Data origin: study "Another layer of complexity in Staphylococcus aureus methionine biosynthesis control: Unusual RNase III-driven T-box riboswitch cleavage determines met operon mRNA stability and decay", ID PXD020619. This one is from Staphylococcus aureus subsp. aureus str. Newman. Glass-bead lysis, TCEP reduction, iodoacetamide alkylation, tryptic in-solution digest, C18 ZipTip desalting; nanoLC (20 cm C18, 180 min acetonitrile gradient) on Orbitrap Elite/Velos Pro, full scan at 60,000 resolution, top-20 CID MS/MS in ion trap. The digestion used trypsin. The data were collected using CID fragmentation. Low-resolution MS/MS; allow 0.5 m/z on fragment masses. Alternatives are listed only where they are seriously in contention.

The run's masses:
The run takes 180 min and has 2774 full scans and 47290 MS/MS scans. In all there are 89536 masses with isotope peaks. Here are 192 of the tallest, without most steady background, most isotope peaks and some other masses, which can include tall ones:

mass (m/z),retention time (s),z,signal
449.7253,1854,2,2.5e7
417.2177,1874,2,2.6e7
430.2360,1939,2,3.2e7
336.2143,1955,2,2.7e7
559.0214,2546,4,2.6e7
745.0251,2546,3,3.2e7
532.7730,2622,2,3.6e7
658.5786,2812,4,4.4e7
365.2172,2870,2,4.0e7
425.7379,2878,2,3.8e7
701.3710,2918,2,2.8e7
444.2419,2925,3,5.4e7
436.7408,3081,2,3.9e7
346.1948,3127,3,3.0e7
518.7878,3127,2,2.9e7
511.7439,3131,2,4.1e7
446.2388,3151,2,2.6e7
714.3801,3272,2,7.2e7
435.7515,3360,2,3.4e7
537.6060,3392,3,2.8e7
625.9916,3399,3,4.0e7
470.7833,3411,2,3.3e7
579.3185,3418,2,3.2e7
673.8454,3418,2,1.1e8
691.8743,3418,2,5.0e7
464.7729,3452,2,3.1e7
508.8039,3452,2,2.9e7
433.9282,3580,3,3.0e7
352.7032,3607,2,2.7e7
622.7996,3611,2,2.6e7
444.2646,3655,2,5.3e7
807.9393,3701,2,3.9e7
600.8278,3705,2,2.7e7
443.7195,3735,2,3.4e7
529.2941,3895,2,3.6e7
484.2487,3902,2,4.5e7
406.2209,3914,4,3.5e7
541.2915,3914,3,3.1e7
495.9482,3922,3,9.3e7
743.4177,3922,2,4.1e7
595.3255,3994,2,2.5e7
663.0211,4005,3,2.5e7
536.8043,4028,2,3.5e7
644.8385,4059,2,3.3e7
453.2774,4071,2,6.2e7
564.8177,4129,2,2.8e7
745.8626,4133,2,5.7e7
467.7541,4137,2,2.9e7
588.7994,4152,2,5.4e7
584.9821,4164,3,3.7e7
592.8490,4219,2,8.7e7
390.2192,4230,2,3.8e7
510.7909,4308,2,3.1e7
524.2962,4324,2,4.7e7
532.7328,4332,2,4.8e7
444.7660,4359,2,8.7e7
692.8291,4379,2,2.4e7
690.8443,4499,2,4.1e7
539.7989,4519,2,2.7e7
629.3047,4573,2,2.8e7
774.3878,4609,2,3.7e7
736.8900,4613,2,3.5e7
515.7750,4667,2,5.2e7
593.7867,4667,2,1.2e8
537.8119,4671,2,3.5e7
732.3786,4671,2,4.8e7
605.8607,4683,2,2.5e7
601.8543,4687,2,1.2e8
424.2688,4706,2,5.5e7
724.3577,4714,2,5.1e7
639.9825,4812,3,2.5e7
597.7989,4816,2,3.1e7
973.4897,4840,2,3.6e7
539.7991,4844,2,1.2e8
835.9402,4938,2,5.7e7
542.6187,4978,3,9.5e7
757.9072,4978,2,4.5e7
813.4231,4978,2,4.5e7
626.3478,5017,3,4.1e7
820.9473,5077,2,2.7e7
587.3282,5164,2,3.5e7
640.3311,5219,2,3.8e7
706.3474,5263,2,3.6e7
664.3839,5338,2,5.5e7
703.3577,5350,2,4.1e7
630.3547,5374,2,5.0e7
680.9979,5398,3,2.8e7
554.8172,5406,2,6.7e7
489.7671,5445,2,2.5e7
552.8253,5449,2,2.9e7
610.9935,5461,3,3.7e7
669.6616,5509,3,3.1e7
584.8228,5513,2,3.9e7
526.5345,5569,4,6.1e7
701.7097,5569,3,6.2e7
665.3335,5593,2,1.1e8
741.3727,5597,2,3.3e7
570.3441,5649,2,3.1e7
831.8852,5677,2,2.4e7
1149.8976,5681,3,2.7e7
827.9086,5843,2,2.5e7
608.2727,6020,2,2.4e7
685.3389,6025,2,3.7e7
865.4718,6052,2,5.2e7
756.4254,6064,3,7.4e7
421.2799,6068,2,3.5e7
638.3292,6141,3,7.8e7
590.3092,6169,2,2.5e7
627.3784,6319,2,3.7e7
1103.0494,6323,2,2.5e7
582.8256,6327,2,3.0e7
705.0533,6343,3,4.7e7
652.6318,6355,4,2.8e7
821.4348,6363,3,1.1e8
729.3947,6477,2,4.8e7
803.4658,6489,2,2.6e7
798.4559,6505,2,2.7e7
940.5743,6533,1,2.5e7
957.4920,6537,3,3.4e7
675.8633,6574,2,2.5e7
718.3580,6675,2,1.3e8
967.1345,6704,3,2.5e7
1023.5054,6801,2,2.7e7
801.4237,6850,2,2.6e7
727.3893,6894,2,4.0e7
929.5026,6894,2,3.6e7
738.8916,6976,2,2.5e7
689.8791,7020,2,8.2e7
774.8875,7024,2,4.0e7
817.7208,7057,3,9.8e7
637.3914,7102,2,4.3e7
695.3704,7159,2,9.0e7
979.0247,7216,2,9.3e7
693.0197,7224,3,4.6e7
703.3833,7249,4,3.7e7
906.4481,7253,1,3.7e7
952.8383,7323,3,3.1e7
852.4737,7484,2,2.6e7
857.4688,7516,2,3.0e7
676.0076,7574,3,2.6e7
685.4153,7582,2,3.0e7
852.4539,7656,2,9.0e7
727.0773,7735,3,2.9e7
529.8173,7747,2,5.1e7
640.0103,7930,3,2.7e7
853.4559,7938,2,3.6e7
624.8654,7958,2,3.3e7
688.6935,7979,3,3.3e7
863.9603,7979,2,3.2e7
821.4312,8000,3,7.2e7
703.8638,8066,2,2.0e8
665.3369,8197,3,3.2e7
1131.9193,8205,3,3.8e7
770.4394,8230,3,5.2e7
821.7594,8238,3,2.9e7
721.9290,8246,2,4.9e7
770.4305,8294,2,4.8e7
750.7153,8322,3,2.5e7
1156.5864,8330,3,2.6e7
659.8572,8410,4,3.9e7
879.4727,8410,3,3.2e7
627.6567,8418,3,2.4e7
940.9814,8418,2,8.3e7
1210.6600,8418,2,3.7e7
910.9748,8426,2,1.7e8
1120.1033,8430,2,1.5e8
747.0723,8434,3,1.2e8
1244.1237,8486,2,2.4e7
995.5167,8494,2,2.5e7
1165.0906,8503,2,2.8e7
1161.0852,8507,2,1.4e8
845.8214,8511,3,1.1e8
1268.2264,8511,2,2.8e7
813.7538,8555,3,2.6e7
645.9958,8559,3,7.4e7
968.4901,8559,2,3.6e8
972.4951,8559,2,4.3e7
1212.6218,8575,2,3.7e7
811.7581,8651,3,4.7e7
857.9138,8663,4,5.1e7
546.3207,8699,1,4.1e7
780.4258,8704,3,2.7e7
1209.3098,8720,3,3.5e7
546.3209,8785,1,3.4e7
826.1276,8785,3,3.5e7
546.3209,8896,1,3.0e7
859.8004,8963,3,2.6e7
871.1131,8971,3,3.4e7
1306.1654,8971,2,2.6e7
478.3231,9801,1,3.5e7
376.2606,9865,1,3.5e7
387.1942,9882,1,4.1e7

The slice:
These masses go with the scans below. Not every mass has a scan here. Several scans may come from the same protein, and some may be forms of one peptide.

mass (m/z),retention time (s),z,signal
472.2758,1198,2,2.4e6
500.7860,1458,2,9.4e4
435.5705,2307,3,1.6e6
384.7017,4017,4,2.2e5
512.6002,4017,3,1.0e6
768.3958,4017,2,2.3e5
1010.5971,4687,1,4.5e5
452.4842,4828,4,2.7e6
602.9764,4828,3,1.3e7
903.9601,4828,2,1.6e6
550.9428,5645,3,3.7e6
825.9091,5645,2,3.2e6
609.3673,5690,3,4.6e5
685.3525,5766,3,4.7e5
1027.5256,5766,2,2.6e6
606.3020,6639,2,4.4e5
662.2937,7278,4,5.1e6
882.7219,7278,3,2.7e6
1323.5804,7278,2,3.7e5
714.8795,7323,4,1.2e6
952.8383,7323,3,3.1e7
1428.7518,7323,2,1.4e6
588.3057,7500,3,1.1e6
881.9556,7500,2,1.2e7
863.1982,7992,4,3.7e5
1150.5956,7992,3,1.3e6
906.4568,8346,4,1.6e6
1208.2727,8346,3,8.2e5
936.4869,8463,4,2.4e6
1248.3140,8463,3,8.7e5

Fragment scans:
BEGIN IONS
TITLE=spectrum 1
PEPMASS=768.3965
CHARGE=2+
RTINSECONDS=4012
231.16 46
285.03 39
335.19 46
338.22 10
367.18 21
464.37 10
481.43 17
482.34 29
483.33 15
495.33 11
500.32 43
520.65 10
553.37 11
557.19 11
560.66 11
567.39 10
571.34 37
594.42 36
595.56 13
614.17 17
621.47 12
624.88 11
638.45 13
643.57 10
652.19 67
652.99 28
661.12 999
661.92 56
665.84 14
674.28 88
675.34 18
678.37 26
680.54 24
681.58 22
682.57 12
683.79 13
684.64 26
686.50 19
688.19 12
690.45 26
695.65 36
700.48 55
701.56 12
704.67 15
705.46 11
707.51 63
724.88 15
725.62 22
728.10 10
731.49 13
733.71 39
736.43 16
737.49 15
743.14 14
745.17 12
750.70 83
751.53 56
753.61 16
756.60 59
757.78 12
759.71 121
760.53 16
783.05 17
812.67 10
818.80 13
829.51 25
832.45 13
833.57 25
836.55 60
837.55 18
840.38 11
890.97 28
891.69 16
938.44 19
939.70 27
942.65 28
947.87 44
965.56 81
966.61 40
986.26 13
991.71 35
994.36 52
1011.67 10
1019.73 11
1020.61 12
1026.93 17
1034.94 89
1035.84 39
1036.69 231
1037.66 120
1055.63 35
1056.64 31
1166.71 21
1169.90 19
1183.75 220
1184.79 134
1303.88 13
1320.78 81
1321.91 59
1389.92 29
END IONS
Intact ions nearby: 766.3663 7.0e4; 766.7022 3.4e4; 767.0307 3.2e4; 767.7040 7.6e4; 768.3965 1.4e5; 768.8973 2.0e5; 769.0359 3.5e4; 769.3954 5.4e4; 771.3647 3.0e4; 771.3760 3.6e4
Peptide candidates:
1) SKHFAEELLNGYK (99%)
Protein: Putative universal stress protein SAV1710 (SAV1710, Q99TF3)
Labelled peaks: y11^2 at 661.12; y9 at 1036.69; y10 at 1183.75; y10+i at 1184.79; parent-18^2 at 759.71; y8 at 965.56; y11 at 1320.78; y6 at 707.51; y7 at 836.55; y11+i at 1321.91; b6 at 700.48; b3-18 at 335.19; b4 at 500.32; y8+i at 966.61; b5 at 571.34; y5 at 594.42; b9 at 1055.63; b12 at 1389.92; b4-18 at 482.34; b8 at 942.65; y6-17 at 690.45; b7 at 829.51; y3 at 367.18; y10-17 at 1166.71; y7+i at 837.55; y5+i at 595.56; b6+i at 701.56

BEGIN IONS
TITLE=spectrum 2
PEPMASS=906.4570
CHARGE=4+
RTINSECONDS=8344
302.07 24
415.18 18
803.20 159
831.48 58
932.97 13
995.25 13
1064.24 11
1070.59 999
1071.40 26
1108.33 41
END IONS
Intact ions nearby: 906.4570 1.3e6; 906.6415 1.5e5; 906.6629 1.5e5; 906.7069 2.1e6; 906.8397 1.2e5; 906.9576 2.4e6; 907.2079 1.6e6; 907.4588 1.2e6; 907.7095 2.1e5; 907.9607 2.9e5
Peptide candidates:
1) DWIPEGEGQSLYIRPFVFATEGALGVGASHQYK (60%)
Protein: Probable branched-chain-amino-acid aminotransferase (ilvE, P63512), if the peptide is right
Labelled peaks: y30^3 at 1070.59; y31^3 at 1108.33; b2 at 302.07; b3 at 415.18

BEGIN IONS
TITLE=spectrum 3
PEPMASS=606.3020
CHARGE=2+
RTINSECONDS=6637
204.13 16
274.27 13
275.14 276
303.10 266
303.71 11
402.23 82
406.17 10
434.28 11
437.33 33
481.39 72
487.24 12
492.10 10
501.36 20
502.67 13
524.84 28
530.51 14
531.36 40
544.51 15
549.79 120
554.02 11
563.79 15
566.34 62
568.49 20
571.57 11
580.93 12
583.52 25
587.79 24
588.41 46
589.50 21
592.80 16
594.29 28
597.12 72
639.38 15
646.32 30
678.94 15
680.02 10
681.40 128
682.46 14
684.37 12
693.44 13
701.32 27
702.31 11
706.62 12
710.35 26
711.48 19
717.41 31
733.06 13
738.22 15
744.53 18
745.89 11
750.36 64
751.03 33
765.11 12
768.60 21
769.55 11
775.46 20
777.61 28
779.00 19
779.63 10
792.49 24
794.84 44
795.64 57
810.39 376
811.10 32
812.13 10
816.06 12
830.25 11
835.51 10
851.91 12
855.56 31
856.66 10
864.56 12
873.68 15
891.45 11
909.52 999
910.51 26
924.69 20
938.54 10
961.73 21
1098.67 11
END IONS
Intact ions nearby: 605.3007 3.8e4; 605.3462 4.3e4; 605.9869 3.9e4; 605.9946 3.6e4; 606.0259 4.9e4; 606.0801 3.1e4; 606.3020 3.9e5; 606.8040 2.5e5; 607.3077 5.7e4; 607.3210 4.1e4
Peptide candidates: unidentified

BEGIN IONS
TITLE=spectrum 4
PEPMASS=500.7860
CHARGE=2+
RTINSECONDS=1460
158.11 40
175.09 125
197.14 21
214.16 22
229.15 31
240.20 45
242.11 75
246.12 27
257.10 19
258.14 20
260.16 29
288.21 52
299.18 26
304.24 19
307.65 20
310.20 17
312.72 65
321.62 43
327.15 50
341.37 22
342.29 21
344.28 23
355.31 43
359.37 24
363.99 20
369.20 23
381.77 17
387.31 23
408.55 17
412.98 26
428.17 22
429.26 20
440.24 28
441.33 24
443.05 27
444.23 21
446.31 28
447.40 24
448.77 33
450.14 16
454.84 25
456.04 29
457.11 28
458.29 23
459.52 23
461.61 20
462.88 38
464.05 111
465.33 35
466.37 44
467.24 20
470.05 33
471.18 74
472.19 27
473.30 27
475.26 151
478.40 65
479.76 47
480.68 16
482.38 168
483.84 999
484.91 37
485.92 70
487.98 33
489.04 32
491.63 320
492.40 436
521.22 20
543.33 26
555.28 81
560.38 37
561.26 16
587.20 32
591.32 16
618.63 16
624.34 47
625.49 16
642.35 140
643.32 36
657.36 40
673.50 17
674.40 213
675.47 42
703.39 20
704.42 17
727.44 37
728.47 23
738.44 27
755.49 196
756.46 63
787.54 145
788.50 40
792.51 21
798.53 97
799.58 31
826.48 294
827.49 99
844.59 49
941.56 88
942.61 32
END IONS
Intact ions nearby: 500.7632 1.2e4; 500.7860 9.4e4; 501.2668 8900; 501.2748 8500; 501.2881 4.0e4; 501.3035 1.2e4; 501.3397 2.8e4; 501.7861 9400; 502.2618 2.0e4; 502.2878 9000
Peptide candidates:
1) [+57.0215]-RLNNSLAR (75%)
Protein: Probable branched-chain-amino-acid aminotransferase (ilvE, P63512), if the peptide is right
Labelled peaks: parent-18^2 at 491.63; b7 at 826.48; y6 at 674.40; b6 at 755.49; y7 at 787.54; b5 at 642.35; y1 at 175.09; b7+i at 827.49; a7 at 798.53; b4 at 555.28; b6+i at 756.46; b2 at 327.15; b5-18 at 624.34; y6+i at 675.47; y6-17 at 657.36; y7+i at 788.50; y1-17 at 158.11; y5 at 560.38; b5+i at 643.32; y2-17 at 229.15; y4 at 446.31; y2 at 246.12; b6-17 at 738.44; a2 at 299.18; y5-17 at 543.33; y3 at 359.37; b1 at 214.16; b2-17 at 310.20; b5-18+i at 625.49; y5+i at 561.26

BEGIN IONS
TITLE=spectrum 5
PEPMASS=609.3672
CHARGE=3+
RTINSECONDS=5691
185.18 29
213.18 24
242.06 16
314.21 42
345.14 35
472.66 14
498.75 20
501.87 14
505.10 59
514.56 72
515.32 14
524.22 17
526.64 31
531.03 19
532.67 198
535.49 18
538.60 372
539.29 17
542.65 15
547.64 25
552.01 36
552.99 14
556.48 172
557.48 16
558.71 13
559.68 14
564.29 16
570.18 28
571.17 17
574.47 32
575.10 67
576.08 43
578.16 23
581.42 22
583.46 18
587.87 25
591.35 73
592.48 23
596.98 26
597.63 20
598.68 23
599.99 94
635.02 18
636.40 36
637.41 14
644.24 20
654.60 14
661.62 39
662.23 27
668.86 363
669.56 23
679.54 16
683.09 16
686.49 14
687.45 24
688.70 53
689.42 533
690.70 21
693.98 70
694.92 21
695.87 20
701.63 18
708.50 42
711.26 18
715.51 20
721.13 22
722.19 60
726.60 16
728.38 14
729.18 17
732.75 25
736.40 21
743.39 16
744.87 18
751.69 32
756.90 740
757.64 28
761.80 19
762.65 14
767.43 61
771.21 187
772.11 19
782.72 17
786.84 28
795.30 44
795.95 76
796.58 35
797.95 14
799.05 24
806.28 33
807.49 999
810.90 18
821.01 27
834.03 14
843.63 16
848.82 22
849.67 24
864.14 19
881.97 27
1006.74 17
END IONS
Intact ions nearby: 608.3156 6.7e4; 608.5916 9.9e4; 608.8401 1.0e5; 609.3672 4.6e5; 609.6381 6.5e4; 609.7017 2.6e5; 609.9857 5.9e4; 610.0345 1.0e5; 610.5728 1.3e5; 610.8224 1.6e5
Peptide candidates:
1) VITPELNGSILPGITR[+10.0083]K[+8.0142] (99%)
Protein: Probable branched-chain-amino-acid aminotransferase (ilvE, P63512)
Labelled peaks: y15^2 at 807.49; y14^2 at 756.90; y6 at 689.42; y15^3 at 538.60; y15-18^3 at 532.67; b7 at 767.43; y13^2 at 708.50; b3 at 314.21; a2 at 185.18; b2 at 213.18

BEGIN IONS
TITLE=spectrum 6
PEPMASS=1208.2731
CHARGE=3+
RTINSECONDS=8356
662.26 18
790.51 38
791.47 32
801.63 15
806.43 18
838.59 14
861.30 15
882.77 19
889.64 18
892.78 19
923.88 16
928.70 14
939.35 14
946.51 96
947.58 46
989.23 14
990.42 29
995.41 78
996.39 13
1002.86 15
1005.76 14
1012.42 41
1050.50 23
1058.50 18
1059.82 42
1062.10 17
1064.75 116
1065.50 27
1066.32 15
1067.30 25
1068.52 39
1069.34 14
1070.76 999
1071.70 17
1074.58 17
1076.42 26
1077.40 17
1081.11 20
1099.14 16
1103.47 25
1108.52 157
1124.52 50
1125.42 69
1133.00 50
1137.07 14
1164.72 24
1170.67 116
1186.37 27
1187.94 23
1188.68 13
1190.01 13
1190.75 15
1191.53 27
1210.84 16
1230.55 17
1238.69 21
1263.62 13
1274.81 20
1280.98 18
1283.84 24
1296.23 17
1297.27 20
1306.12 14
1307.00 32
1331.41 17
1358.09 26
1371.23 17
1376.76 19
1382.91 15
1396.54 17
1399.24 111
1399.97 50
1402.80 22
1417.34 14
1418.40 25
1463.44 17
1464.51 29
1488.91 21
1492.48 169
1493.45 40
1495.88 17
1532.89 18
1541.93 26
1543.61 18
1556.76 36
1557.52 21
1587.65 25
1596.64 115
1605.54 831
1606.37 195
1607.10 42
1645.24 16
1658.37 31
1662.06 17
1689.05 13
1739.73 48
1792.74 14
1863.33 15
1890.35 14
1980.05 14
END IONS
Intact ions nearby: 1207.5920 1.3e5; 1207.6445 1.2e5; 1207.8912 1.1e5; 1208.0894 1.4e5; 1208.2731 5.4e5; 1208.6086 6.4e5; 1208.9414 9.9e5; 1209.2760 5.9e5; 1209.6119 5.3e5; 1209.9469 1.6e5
Peptide candidates:
1) DWIPEGEGQSLYIRPFVFATEGALGVGASHQYK (90%)
Protein: Probable branched-chain-amino-acid aminotransferase (ilvE, P63512)
Labelled peaks: y12-17 at 1170.67; y9 at 946.51; b9-17 at 995.41; y21^2 at 1124.52; y9+i at 947.58; b9 at 1012.42; y7 at 790.51; b19^2 at 1103.47; b9-17+i at 996.39

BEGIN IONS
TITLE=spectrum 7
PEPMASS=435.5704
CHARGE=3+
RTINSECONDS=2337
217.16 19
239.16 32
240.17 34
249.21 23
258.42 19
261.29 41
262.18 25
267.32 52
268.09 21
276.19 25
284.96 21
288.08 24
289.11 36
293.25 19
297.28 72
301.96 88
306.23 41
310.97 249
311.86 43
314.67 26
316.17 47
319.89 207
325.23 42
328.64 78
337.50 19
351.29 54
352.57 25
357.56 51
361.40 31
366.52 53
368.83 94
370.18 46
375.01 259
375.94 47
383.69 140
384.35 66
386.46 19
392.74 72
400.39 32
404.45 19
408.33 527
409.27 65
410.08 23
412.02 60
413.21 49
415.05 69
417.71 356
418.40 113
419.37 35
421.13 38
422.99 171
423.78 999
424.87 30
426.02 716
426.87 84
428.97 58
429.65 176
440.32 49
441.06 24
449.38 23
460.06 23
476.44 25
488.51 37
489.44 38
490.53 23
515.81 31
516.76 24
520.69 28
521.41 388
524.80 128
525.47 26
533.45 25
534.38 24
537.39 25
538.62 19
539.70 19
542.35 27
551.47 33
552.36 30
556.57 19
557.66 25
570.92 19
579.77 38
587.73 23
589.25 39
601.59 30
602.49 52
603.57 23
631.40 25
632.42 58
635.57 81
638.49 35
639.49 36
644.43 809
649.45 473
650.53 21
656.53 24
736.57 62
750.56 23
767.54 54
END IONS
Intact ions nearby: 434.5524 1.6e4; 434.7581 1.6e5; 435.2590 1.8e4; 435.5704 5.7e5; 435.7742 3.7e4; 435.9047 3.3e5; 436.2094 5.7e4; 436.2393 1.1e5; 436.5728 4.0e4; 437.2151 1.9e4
Peptide candidates:
1) QKPNTSQLGFGK (99%)
Protein: Probable branched-chain-amino-acid aminotransferase (ilvE, P63512)
Labelled peaks: y4 at 408.33; y6 at 649.45; y5 at 521.41; b6-18^2 at 319.89; parent-18^3 at 429.65; b7-18^2 at 383.69; y10^2 at 524.80; y7^2 at 368.83; y4+i at 409.27; y7 at 736.57; y3 at 351.29; y6+i at 650.53

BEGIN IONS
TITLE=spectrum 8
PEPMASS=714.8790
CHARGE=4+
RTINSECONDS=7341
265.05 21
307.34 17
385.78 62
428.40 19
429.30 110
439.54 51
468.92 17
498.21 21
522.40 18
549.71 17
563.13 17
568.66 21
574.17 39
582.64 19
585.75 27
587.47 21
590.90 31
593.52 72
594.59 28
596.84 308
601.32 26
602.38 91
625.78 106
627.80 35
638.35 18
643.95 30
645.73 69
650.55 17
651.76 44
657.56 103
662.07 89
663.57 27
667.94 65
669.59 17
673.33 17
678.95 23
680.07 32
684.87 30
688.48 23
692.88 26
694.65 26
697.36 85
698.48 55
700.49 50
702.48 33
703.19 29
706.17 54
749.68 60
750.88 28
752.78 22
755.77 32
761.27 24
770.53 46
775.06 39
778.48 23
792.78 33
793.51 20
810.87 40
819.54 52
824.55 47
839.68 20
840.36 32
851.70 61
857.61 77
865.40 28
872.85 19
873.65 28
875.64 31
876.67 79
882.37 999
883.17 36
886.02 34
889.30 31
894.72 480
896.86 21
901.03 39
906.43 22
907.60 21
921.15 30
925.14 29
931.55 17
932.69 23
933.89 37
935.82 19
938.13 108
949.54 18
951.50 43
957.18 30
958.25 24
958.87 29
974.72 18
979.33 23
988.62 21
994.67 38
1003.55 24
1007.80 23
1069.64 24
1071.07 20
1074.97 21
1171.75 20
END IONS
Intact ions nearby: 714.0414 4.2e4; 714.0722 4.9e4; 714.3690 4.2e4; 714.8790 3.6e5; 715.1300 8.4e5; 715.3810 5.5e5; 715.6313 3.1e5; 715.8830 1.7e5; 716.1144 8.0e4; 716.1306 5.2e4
Peptide candidates:
1) IVPYGPIEISPAAQGVHYGQSVFEGLK (90%)
Protein: Probable branched-chain-amino-acid aminotransferase (ilvE, P63512)
Labelled peaks: y25^3 at 882.37; y17^2 at 894.72; y17^3 at 596.84; y4-17 at 429.30; y18^2 or b18-18^2 at 938.13; y18^3 at 625.78; y19-18^3 at 657.56; b10 at 1069.64

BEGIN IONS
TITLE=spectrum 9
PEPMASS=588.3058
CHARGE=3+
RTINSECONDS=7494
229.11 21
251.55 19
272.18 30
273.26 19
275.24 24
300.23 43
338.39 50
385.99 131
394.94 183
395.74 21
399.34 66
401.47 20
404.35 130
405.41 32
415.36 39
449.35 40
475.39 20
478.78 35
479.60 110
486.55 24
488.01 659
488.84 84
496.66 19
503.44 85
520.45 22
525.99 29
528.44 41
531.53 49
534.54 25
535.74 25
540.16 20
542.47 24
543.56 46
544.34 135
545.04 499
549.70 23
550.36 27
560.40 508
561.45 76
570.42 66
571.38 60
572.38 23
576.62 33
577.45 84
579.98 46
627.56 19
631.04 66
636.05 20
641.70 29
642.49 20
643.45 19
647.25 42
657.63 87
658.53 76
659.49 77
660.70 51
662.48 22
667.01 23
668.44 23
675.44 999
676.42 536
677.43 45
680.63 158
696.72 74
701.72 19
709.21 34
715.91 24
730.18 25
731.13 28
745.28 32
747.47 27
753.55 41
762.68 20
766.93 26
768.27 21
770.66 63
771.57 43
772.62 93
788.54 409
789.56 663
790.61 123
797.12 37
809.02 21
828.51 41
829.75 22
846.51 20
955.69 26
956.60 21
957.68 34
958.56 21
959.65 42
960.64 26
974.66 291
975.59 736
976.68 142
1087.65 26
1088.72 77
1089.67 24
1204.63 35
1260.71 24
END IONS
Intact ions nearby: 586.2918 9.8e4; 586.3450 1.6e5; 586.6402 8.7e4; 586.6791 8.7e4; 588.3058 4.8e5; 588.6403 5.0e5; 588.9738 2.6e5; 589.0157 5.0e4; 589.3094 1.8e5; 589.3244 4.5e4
Peptide candidates:
1) LGYDQVLWLDGVEQK (99%)
Protein: Probable branched-chain-amino-acid aminotransferase (ilvE, P63512)
Labelled peaks: y6 at 675.44; b8 at 975.59; b7 at 789.56; y8^2 at 488.01; y5 at 560.40; b9^2 at 545.04; y7 at 788.54; y8 at 974.66; y7^2 at 394.94; b12^2 at 680.63; b8+i at 976.68; y9^2 at 544.34; y7-18^2 at 385.99; y3 at 404.35; b7+i at 790.61; b8-18^2 or y8-17^2 at 479.60; y4 at 503.44; b5 at 577.45; b9 at 1088.72; y5+i at 561.45; b4 at 449.35; y13^2 at 797.12; y3+i at 405.41; y9 at 1087.65; y2 at 275.24; b11 at 1260.71; b9+i at 1089.67; b14^2 at 809.02

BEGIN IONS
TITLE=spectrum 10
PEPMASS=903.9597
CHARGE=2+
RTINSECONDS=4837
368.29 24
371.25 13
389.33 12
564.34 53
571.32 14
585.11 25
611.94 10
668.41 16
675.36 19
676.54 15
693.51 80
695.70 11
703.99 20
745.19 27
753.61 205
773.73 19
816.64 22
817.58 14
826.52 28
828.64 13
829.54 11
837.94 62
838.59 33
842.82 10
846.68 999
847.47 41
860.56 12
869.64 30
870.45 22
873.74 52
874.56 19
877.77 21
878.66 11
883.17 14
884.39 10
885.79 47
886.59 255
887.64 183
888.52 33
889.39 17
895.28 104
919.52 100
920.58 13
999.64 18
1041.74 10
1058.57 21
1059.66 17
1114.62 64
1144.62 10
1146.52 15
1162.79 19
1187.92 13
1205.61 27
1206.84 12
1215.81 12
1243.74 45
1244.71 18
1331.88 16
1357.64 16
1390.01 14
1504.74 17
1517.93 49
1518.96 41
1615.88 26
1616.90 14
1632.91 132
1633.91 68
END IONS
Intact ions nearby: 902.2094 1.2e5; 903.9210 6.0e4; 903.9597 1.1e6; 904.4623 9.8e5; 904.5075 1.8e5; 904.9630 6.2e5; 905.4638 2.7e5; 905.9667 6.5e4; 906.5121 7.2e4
Peptide candidates:
1) DGEVALFRPEENFKR (99%)
Protein: Probable branched-chain-amino-acid aminotransferase (ilvE, P63512)
Labelled peaks: y14^2 at 846.68; y12^2 at 753.61; b14 at 1632.91; parent-18^2 at 895.28; y7 at 919.52; y5 at 693.51; b14+i at 1633.91; b10 at 1114.62; y4 at 564.34; b11 at 1243.74; b8 at 888.52; y9-17 at 1205.61; b14-17 at 1615.88; y8-17 at 1058.57; b11+i at 1244.71; b13 at 1504.74; b8+i at 889.39; y8-17+i at 1059.66; y7+i at 920.58

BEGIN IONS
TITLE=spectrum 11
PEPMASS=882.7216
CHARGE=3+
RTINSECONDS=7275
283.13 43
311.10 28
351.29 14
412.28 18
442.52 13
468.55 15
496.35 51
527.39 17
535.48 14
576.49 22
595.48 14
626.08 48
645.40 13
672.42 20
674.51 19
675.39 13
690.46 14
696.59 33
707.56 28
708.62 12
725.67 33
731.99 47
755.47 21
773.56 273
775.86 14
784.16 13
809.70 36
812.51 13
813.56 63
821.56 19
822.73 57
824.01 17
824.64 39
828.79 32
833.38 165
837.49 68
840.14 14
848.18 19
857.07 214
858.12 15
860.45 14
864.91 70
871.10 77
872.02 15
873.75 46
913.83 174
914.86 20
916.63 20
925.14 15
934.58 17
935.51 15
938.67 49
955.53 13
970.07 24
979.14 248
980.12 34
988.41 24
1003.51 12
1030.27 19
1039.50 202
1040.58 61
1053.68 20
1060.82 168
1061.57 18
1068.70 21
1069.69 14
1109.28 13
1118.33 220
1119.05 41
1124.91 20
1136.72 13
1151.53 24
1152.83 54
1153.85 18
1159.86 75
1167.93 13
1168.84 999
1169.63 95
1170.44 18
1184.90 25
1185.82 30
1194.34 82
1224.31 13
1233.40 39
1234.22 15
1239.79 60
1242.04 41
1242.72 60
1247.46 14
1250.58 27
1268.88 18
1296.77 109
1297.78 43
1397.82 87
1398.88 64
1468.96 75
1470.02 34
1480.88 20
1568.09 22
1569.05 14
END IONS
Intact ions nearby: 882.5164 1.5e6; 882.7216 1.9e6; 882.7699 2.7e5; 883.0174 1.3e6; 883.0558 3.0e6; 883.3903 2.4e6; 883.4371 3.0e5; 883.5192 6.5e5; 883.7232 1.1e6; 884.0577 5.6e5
Peptide candidates:
1) YFTDYMLSYDYDADKGWHDLK (99%)
Protein: Probable branched-chain-amino-acid aminotransferase (ilvE, P63512)
Labelled peaks: y19^2 at 1168.84; y19-18^3 at 773.56; y16^2 at 979.14; y18^2 at 1118.33; y14^2 at 857.07; y15^2 at 913.83; y17^2 at 1060.82; b19^2 at 1194.34; y13^2 at 813.56; a2 at 283.13; b2 at 311.10; b20^2 at 1250.58; y6 at 755.47

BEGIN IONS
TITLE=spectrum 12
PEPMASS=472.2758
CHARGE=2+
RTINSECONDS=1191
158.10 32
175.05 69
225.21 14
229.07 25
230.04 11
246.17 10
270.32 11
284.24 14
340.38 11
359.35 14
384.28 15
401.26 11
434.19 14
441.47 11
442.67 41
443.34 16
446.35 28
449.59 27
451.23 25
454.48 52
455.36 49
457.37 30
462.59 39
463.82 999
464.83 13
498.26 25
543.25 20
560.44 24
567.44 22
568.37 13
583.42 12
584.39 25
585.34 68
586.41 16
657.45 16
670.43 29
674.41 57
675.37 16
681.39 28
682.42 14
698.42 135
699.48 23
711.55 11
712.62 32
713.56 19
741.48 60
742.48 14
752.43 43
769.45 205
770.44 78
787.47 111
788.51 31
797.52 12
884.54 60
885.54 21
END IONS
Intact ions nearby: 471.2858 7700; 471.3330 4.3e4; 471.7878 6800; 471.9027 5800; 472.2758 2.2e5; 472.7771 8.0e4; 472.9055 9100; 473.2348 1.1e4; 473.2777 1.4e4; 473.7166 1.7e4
Peptide candidates:
1) RLNNSLAR (99%)
Protein: Probable branched-chain-amino-acid aminotransferase (ilvE, P63512)
Labelled peaks: b7 at 769.45; b6 at 698.42; y7 at 787.47; y1 at 175.05; b5 at 585.34; a7 at 741.48; y6 at 674.41; b7-17 at 752.43; y1-17 at 158.10; y7+i at 788.51; a6 at 670.43; b6-17 at 681.39; y4 at 446.35; y2-17 at 229.07; b4 at 498.26; y5 at 560.44; b6+i at 699.48; b5-18 at 567.44; b5+i at 586.41; y6+i at 675.37; b6-17+i at 682.42

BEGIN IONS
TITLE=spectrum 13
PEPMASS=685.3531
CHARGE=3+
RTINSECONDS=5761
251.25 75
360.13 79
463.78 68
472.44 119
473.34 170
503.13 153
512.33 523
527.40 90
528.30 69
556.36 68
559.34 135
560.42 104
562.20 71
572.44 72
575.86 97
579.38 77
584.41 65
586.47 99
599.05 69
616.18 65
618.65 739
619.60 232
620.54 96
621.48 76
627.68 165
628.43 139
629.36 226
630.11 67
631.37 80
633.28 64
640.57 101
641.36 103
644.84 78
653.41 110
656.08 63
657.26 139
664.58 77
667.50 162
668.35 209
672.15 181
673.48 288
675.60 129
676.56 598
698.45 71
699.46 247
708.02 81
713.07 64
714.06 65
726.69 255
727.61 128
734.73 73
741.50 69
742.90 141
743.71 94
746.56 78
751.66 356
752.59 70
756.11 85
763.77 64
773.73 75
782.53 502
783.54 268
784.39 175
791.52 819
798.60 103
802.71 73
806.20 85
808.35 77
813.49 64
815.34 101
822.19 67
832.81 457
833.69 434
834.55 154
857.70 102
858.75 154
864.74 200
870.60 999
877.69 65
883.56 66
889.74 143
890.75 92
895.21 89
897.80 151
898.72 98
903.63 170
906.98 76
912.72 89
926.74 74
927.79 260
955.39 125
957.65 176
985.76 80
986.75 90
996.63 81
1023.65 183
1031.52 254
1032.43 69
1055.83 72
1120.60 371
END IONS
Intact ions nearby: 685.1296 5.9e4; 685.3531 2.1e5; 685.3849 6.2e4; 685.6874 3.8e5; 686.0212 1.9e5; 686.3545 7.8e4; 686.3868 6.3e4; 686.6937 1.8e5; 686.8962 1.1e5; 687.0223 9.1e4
Peptide candidates:
1) TEELPADFQPQVATTQLR[+10.0083] (99%)
Protein: Putative universal stress protein SAV1710 (SAV1710, Q99TF3)
Labelled peaks: y14^2 at 791.52; y9^2 at 512.33; y14-18^2 at 782.53; b9 at 1031.52; y6 at 699.46; y9 at 1023.65; b8 or y16-18^2 at 903.63; b4 at 473.34; y13^2 at 742.90; b6 at 641.36; y7 at 798.60; b15^2 at 815.34; y4 at 527.40; y16^2 at 912.72; b3 at 360.13; b9+i at 1032.43; b13^2 at 714.06

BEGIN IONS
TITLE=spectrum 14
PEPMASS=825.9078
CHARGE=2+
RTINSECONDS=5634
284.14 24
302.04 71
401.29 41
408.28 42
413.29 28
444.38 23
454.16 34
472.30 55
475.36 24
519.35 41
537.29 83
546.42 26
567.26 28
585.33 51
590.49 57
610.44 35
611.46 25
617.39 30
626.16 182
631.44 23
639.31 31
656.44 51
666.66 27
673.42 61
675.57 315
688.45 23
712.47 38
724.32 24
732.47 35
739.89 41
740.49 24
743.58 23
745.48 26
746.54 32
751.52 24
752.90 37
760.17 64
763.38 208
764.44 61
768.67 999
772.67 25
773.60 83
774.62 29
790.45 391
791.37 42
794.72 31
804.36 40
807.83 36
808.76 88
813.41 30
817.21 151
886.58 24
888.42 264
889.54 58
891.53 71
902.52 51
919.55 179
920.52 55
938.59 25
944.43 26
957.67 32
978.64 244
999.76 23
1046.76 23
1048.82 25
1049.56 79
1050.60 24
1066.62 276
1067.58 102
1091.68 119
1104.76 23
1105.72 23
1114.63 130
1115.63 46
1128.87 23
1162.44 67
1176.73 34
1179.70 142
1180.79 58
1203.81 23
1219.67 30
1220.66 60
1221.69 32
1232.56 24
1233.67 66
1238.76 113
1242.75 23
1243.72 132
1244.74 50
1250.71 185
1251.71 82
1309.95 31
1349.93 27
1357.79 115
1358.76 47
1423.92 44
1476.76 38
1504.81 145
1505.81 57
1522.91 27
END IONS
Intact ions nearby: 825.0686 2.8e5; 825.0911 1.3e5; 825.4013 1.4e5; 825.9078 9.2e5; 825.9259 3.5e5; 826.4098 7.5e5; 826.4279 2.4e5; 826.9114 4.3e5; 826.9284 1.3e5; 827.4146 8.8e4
Compared with scan 10, this peptide measures about 156.10 Da lighter. Recurring here: that scan's b8, b10, b11 and b13. Shifted by that mass, divided by the ion's charge: that scan's y4 to 408.28 (y3 here), y5 to 537.29 (y4 here), y7 to 763.38 (y6 here), y12^2 to 675.57 (y11^2 here), y14^2 to 768.67 (y13^2 here).
Peptide candidates:
1) DGEVALFRPEENFK (99%)
Protein: Probable branched-chain-amino-acid aminotransferase (ilvE, P63512)
Labelled peaks: y13^2 at 768.67; y11^2 at 675.57; y8 at 1066.62; b8 at 888.42; y6 at 763.38; y10 at 1250.71; y10^2 at 626.16; y7 at 919.55; parent-18^2 at 817.21; b13 at 1504.81; y9 at 1179.70; b11 at 1243.72; b10 at 1114.63; b12 at 1357.79; y8+i at 1067.58; y4 at 537.29; y10+i at 1251.71; y8-17 at 1049.56; y10-17 at 1233.67; y6+i at 764.44; y9+i at 1180.79; b8+i at 889.54; b13+i at 1505.81; y7+i at 920.52; b5 at 472.30; b6 at 585.33; y7-17 at 902.52; b11+i at 1244.74; b12+i at 1358.76; b10+i at 1115.63; y3 at 408.28; y4-18 at 519.35; b4 at 401.29; a13 at 1476.76; b7 at 732.47; b6-18 at 567.26; y6-18 at 745.48; b3-18 at 284.14; y8-17+i at 1050.60; a5 at 444.38

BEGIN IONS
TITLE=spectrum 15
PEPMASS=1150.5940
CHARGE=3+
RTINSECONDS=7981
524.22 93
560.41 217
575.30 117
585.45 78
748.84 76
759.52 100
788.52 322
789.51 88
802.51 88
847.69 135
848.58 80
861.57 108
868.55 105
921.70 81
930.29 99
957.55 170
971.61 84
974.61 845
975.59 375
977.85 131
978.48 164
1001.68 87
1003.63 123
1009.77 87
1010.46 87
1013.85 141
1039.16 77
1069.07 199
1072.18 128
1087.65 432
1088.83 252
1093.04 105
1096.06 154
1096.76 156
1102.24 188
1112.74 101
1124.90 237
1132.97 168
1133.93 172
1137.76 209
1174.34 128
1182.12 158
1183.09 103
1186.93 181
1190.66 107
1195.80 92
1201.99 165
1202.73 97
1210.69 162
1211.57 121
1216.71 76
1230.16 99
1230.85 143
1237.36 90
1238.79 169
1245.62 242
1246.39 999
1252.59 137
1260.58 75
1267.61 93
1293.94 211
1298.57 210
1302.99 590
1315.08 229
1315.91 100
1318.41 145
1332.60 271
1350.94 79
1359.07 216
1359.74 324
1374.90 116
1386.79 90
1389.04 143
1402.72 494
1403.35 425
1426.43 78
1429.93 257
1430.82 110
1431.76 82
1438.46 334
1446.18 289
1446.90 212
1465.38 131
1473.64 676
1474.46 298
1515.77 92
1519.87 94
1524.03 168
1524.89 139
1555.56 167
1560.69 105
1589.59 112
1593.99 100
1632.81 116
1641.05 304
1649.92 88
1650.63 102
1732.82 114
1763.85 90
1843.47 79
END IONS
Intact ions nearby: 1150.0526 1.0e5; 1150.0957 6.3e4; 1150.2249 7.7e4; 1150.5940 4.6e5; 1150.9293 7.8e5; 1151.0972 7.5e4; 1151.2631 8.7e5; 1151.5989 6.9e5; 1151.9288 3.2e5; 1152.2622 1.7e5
Compared with scan 9, the neutral mass is about 1686.86 Da heavier. Recurring here: that scan's y5, y7, y8 and y9. Moved by the same mass, divided by the ion's charge: that scan's b12^2 to 1524.03 (b29^2 here).
Peptide candidates:
1) VAGNYAASLLAQTNANKLGYDQVLWLDGVEQK (99%)
Protein: Probable branched-chain-amino-acid aminotransferase (ilvE, P63512)
Labelled peaks: y8 at 974.61; y27^2 at 1473.64; y25^2 at 1402.72; y9 at 1087.65; y8+i at 975.59; y7 at 788.52; b27^2 at 1446.18; y12 at 1429.93; y9+i at 1088.83; y5 at 560.41; y24^2 at 1359.07; y8-17 at 957.55; b24^2 at 1238.79; b22^2 at 1132.97; b29^2 at 1524.03; b23^2 at 1182.12; b14 at 1374.90; y12+i at 1430.82; y7+i at 789.51; y14 at 1649.92; b13 at 1260.58

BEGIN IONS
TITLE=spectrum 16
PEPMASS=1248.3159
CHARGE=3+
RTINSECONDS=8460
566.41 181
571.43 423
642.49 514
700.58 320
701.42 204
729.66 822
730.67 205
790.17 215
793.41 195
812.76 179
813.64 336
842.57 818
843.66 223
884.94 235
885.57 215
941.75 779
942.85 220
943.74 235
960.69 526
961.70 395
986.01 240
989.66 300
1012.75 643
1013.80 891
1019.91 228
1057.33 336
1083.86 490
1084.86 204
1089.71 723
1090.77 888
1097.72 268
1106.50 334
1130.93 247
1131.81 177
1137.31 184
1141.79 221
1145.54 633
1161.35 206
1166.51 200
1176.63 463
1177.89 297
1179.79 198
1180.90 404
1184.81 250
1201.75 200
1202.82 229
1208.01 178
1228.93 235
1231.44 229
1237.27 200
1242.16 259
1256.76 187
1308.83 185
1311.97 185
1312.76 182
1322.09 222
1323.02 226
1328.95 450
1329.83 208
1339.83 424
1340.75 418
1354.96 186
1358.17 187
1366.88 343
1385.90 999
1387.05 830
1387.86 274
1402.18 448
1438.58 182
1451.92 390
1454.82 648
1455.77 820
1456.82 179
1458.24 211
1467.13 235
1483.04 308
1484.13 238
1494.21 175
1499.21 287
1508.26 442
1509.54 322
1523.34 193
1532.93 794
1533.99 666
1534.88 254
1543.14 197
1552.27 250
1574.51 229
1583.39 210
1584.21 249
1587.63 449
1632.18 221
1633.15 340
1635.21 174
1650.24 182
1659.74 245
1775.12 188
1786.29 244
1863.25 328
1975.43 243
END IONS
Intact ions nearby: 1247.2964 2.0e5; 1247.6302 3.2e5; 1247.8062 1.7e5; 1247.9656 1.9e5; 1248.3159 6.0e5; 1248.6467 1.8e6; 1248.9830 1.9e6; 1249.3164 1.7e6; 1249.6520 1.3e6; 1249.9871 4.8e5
Peptide candidates:
1) RVSIDELFESYDKGELTEVFGSGTAAVISPVGTLR (99%)
Protein: Probable branched-chain-amino-acid aminotransferase (ilvE, P63512)
Labelled peaks: y15 at 1385.90; y15+i at 1387.05; y7 at 729.66; y8 at 842.57; y16 at 1532.93; y9 at 941.75; b9 at 1089.71; y16+i at 1533.99; b12 at 1454.82; y10 at 1012.75; y23^2 at 1145.54; b8 at 960.69; y6 at 642.49; y11 at 1083.86; b10 at 1176.63; y14 at 1328.95; b11 at 1339.83; b5 at 571.43; b11+i at 1340.75; b8+i at 961.70; b7 at 813.64; b19^2 at 1106.50; b6 at 700.58; y12 at 1184.81; y24^2 at 1202.82; y8+i at 843.66; y17 at 1632.18; y9+i at 942.85; y14+i at 1329.83; y7+i at 730.67; y11+i at 1084.86; b20^2 at 1179.79

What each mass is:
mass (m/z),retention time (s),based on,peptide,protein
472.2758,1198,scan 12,RLNNSLAR,ilvE
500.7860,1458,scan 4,[+57.0215]-RLNNSLAR (uncertain),"ilvE, if the peptide is right"
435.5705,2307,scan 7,QKPNTSQLGFGK,ilvE
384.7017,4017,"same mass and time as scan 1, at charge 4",SKHFAEELLNGYK,SAV1710
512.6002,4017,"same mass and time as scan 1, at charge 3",SKHFAEELLNGYK,SAV1710
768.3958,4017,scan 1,SKHFAEELLNGYK,SAV1710
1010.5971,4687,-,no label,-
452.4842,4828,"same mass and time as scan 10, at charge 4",DGEVALFRPEENFKR,ilvE
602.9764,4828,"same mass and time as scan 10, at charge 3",DGEVALFRPEENFKR,ilvE
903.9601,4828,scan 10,DGEVALFRPEENFKR,ilvE
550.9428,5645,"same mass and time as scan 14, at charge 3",DGEVALFRPEENFK,ilvE
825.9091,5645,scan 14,DGEVALFRPEENFK,ilvE
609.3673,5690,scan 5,VITPELNGSILPGITR[+10.0083]K[+8.0142],ilvE
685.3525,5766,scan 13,TEELPADFQPQVATTQLR[+10.0083],SAV1710
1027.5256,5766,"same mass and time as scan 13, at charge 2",TEELPADFQPQVATTQLR[+10.0083],SAV1710
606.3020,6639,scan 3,no label,-
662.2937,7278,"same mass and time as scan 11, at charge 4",YFTDYMLSYDYDADKGWHDLK,ilvE
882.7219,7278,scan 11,YFTDYMLSYDYDADKGWHDLK,ilvE
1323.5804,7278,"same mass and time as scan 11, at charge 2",YFTDYMLSYDYDADKGWHDLK,ilvE
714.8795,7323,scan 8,IVPYGPIEISPAAQGVHYGQSVFEGLK,ilvE
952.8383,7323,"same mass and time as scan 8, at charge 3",IVPYGPIEISPAAQGVHYGQSVFEGLK,ilvE
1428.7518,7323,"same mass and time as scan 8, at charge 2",IVPYGPIEISPAAQGVHYGQSVFEGLK,ilvE
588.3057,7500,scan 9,LGYDQVLWLDGVEQK,ilvE
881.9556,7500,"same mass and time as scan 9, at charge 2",LGYDQVLWLDGVEQK,ilvE
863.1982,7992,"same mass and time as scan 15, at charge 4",VAGNYAASLLAQTNANKLGYDQVLWLDGVEQK,ilvE
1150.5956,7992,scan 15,VAGNYAASLLAQTNANKLGYDQVLWLDGVEQK,ilvE
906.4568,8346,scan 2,DWIPEGEGQSLYIRPFVFATEGALGVGASHQYK (uncertain),"ilvE, if the peptide is right"
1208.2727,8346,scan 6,DWIPEGEGQSLYIRPFVFATEGALGVGASHQYK,ilvE
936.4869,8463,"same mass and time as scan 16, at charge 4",RVSIDELFESYDKGELTEVFGSGTAAVISPVGTLR,ilvE
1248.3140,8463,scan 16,RVSIDELFESYDKGELTEVFGSGTAAVISPVGTLR,ilvE

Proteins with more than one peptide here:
- Scans 1 and 13: 2 peptides of Putative universal stress protein SAV1710 (SAV1710, Q99TF3). These scans cover residues 60-72 and 144-161 of its 166 residues.
- Scans 5, 6, 7, 8, 9, 10, 11, 12, 14, 15 and 16: 11 peptides of Probable branched-chain-amino-acid aminotransferase (ilvE, P63512). These scans cover residues 15-74, 79-100, 124-156, 197-228, 246-262 and 279-313 of its 358 residues. Scans 2 and 4 may belong here too.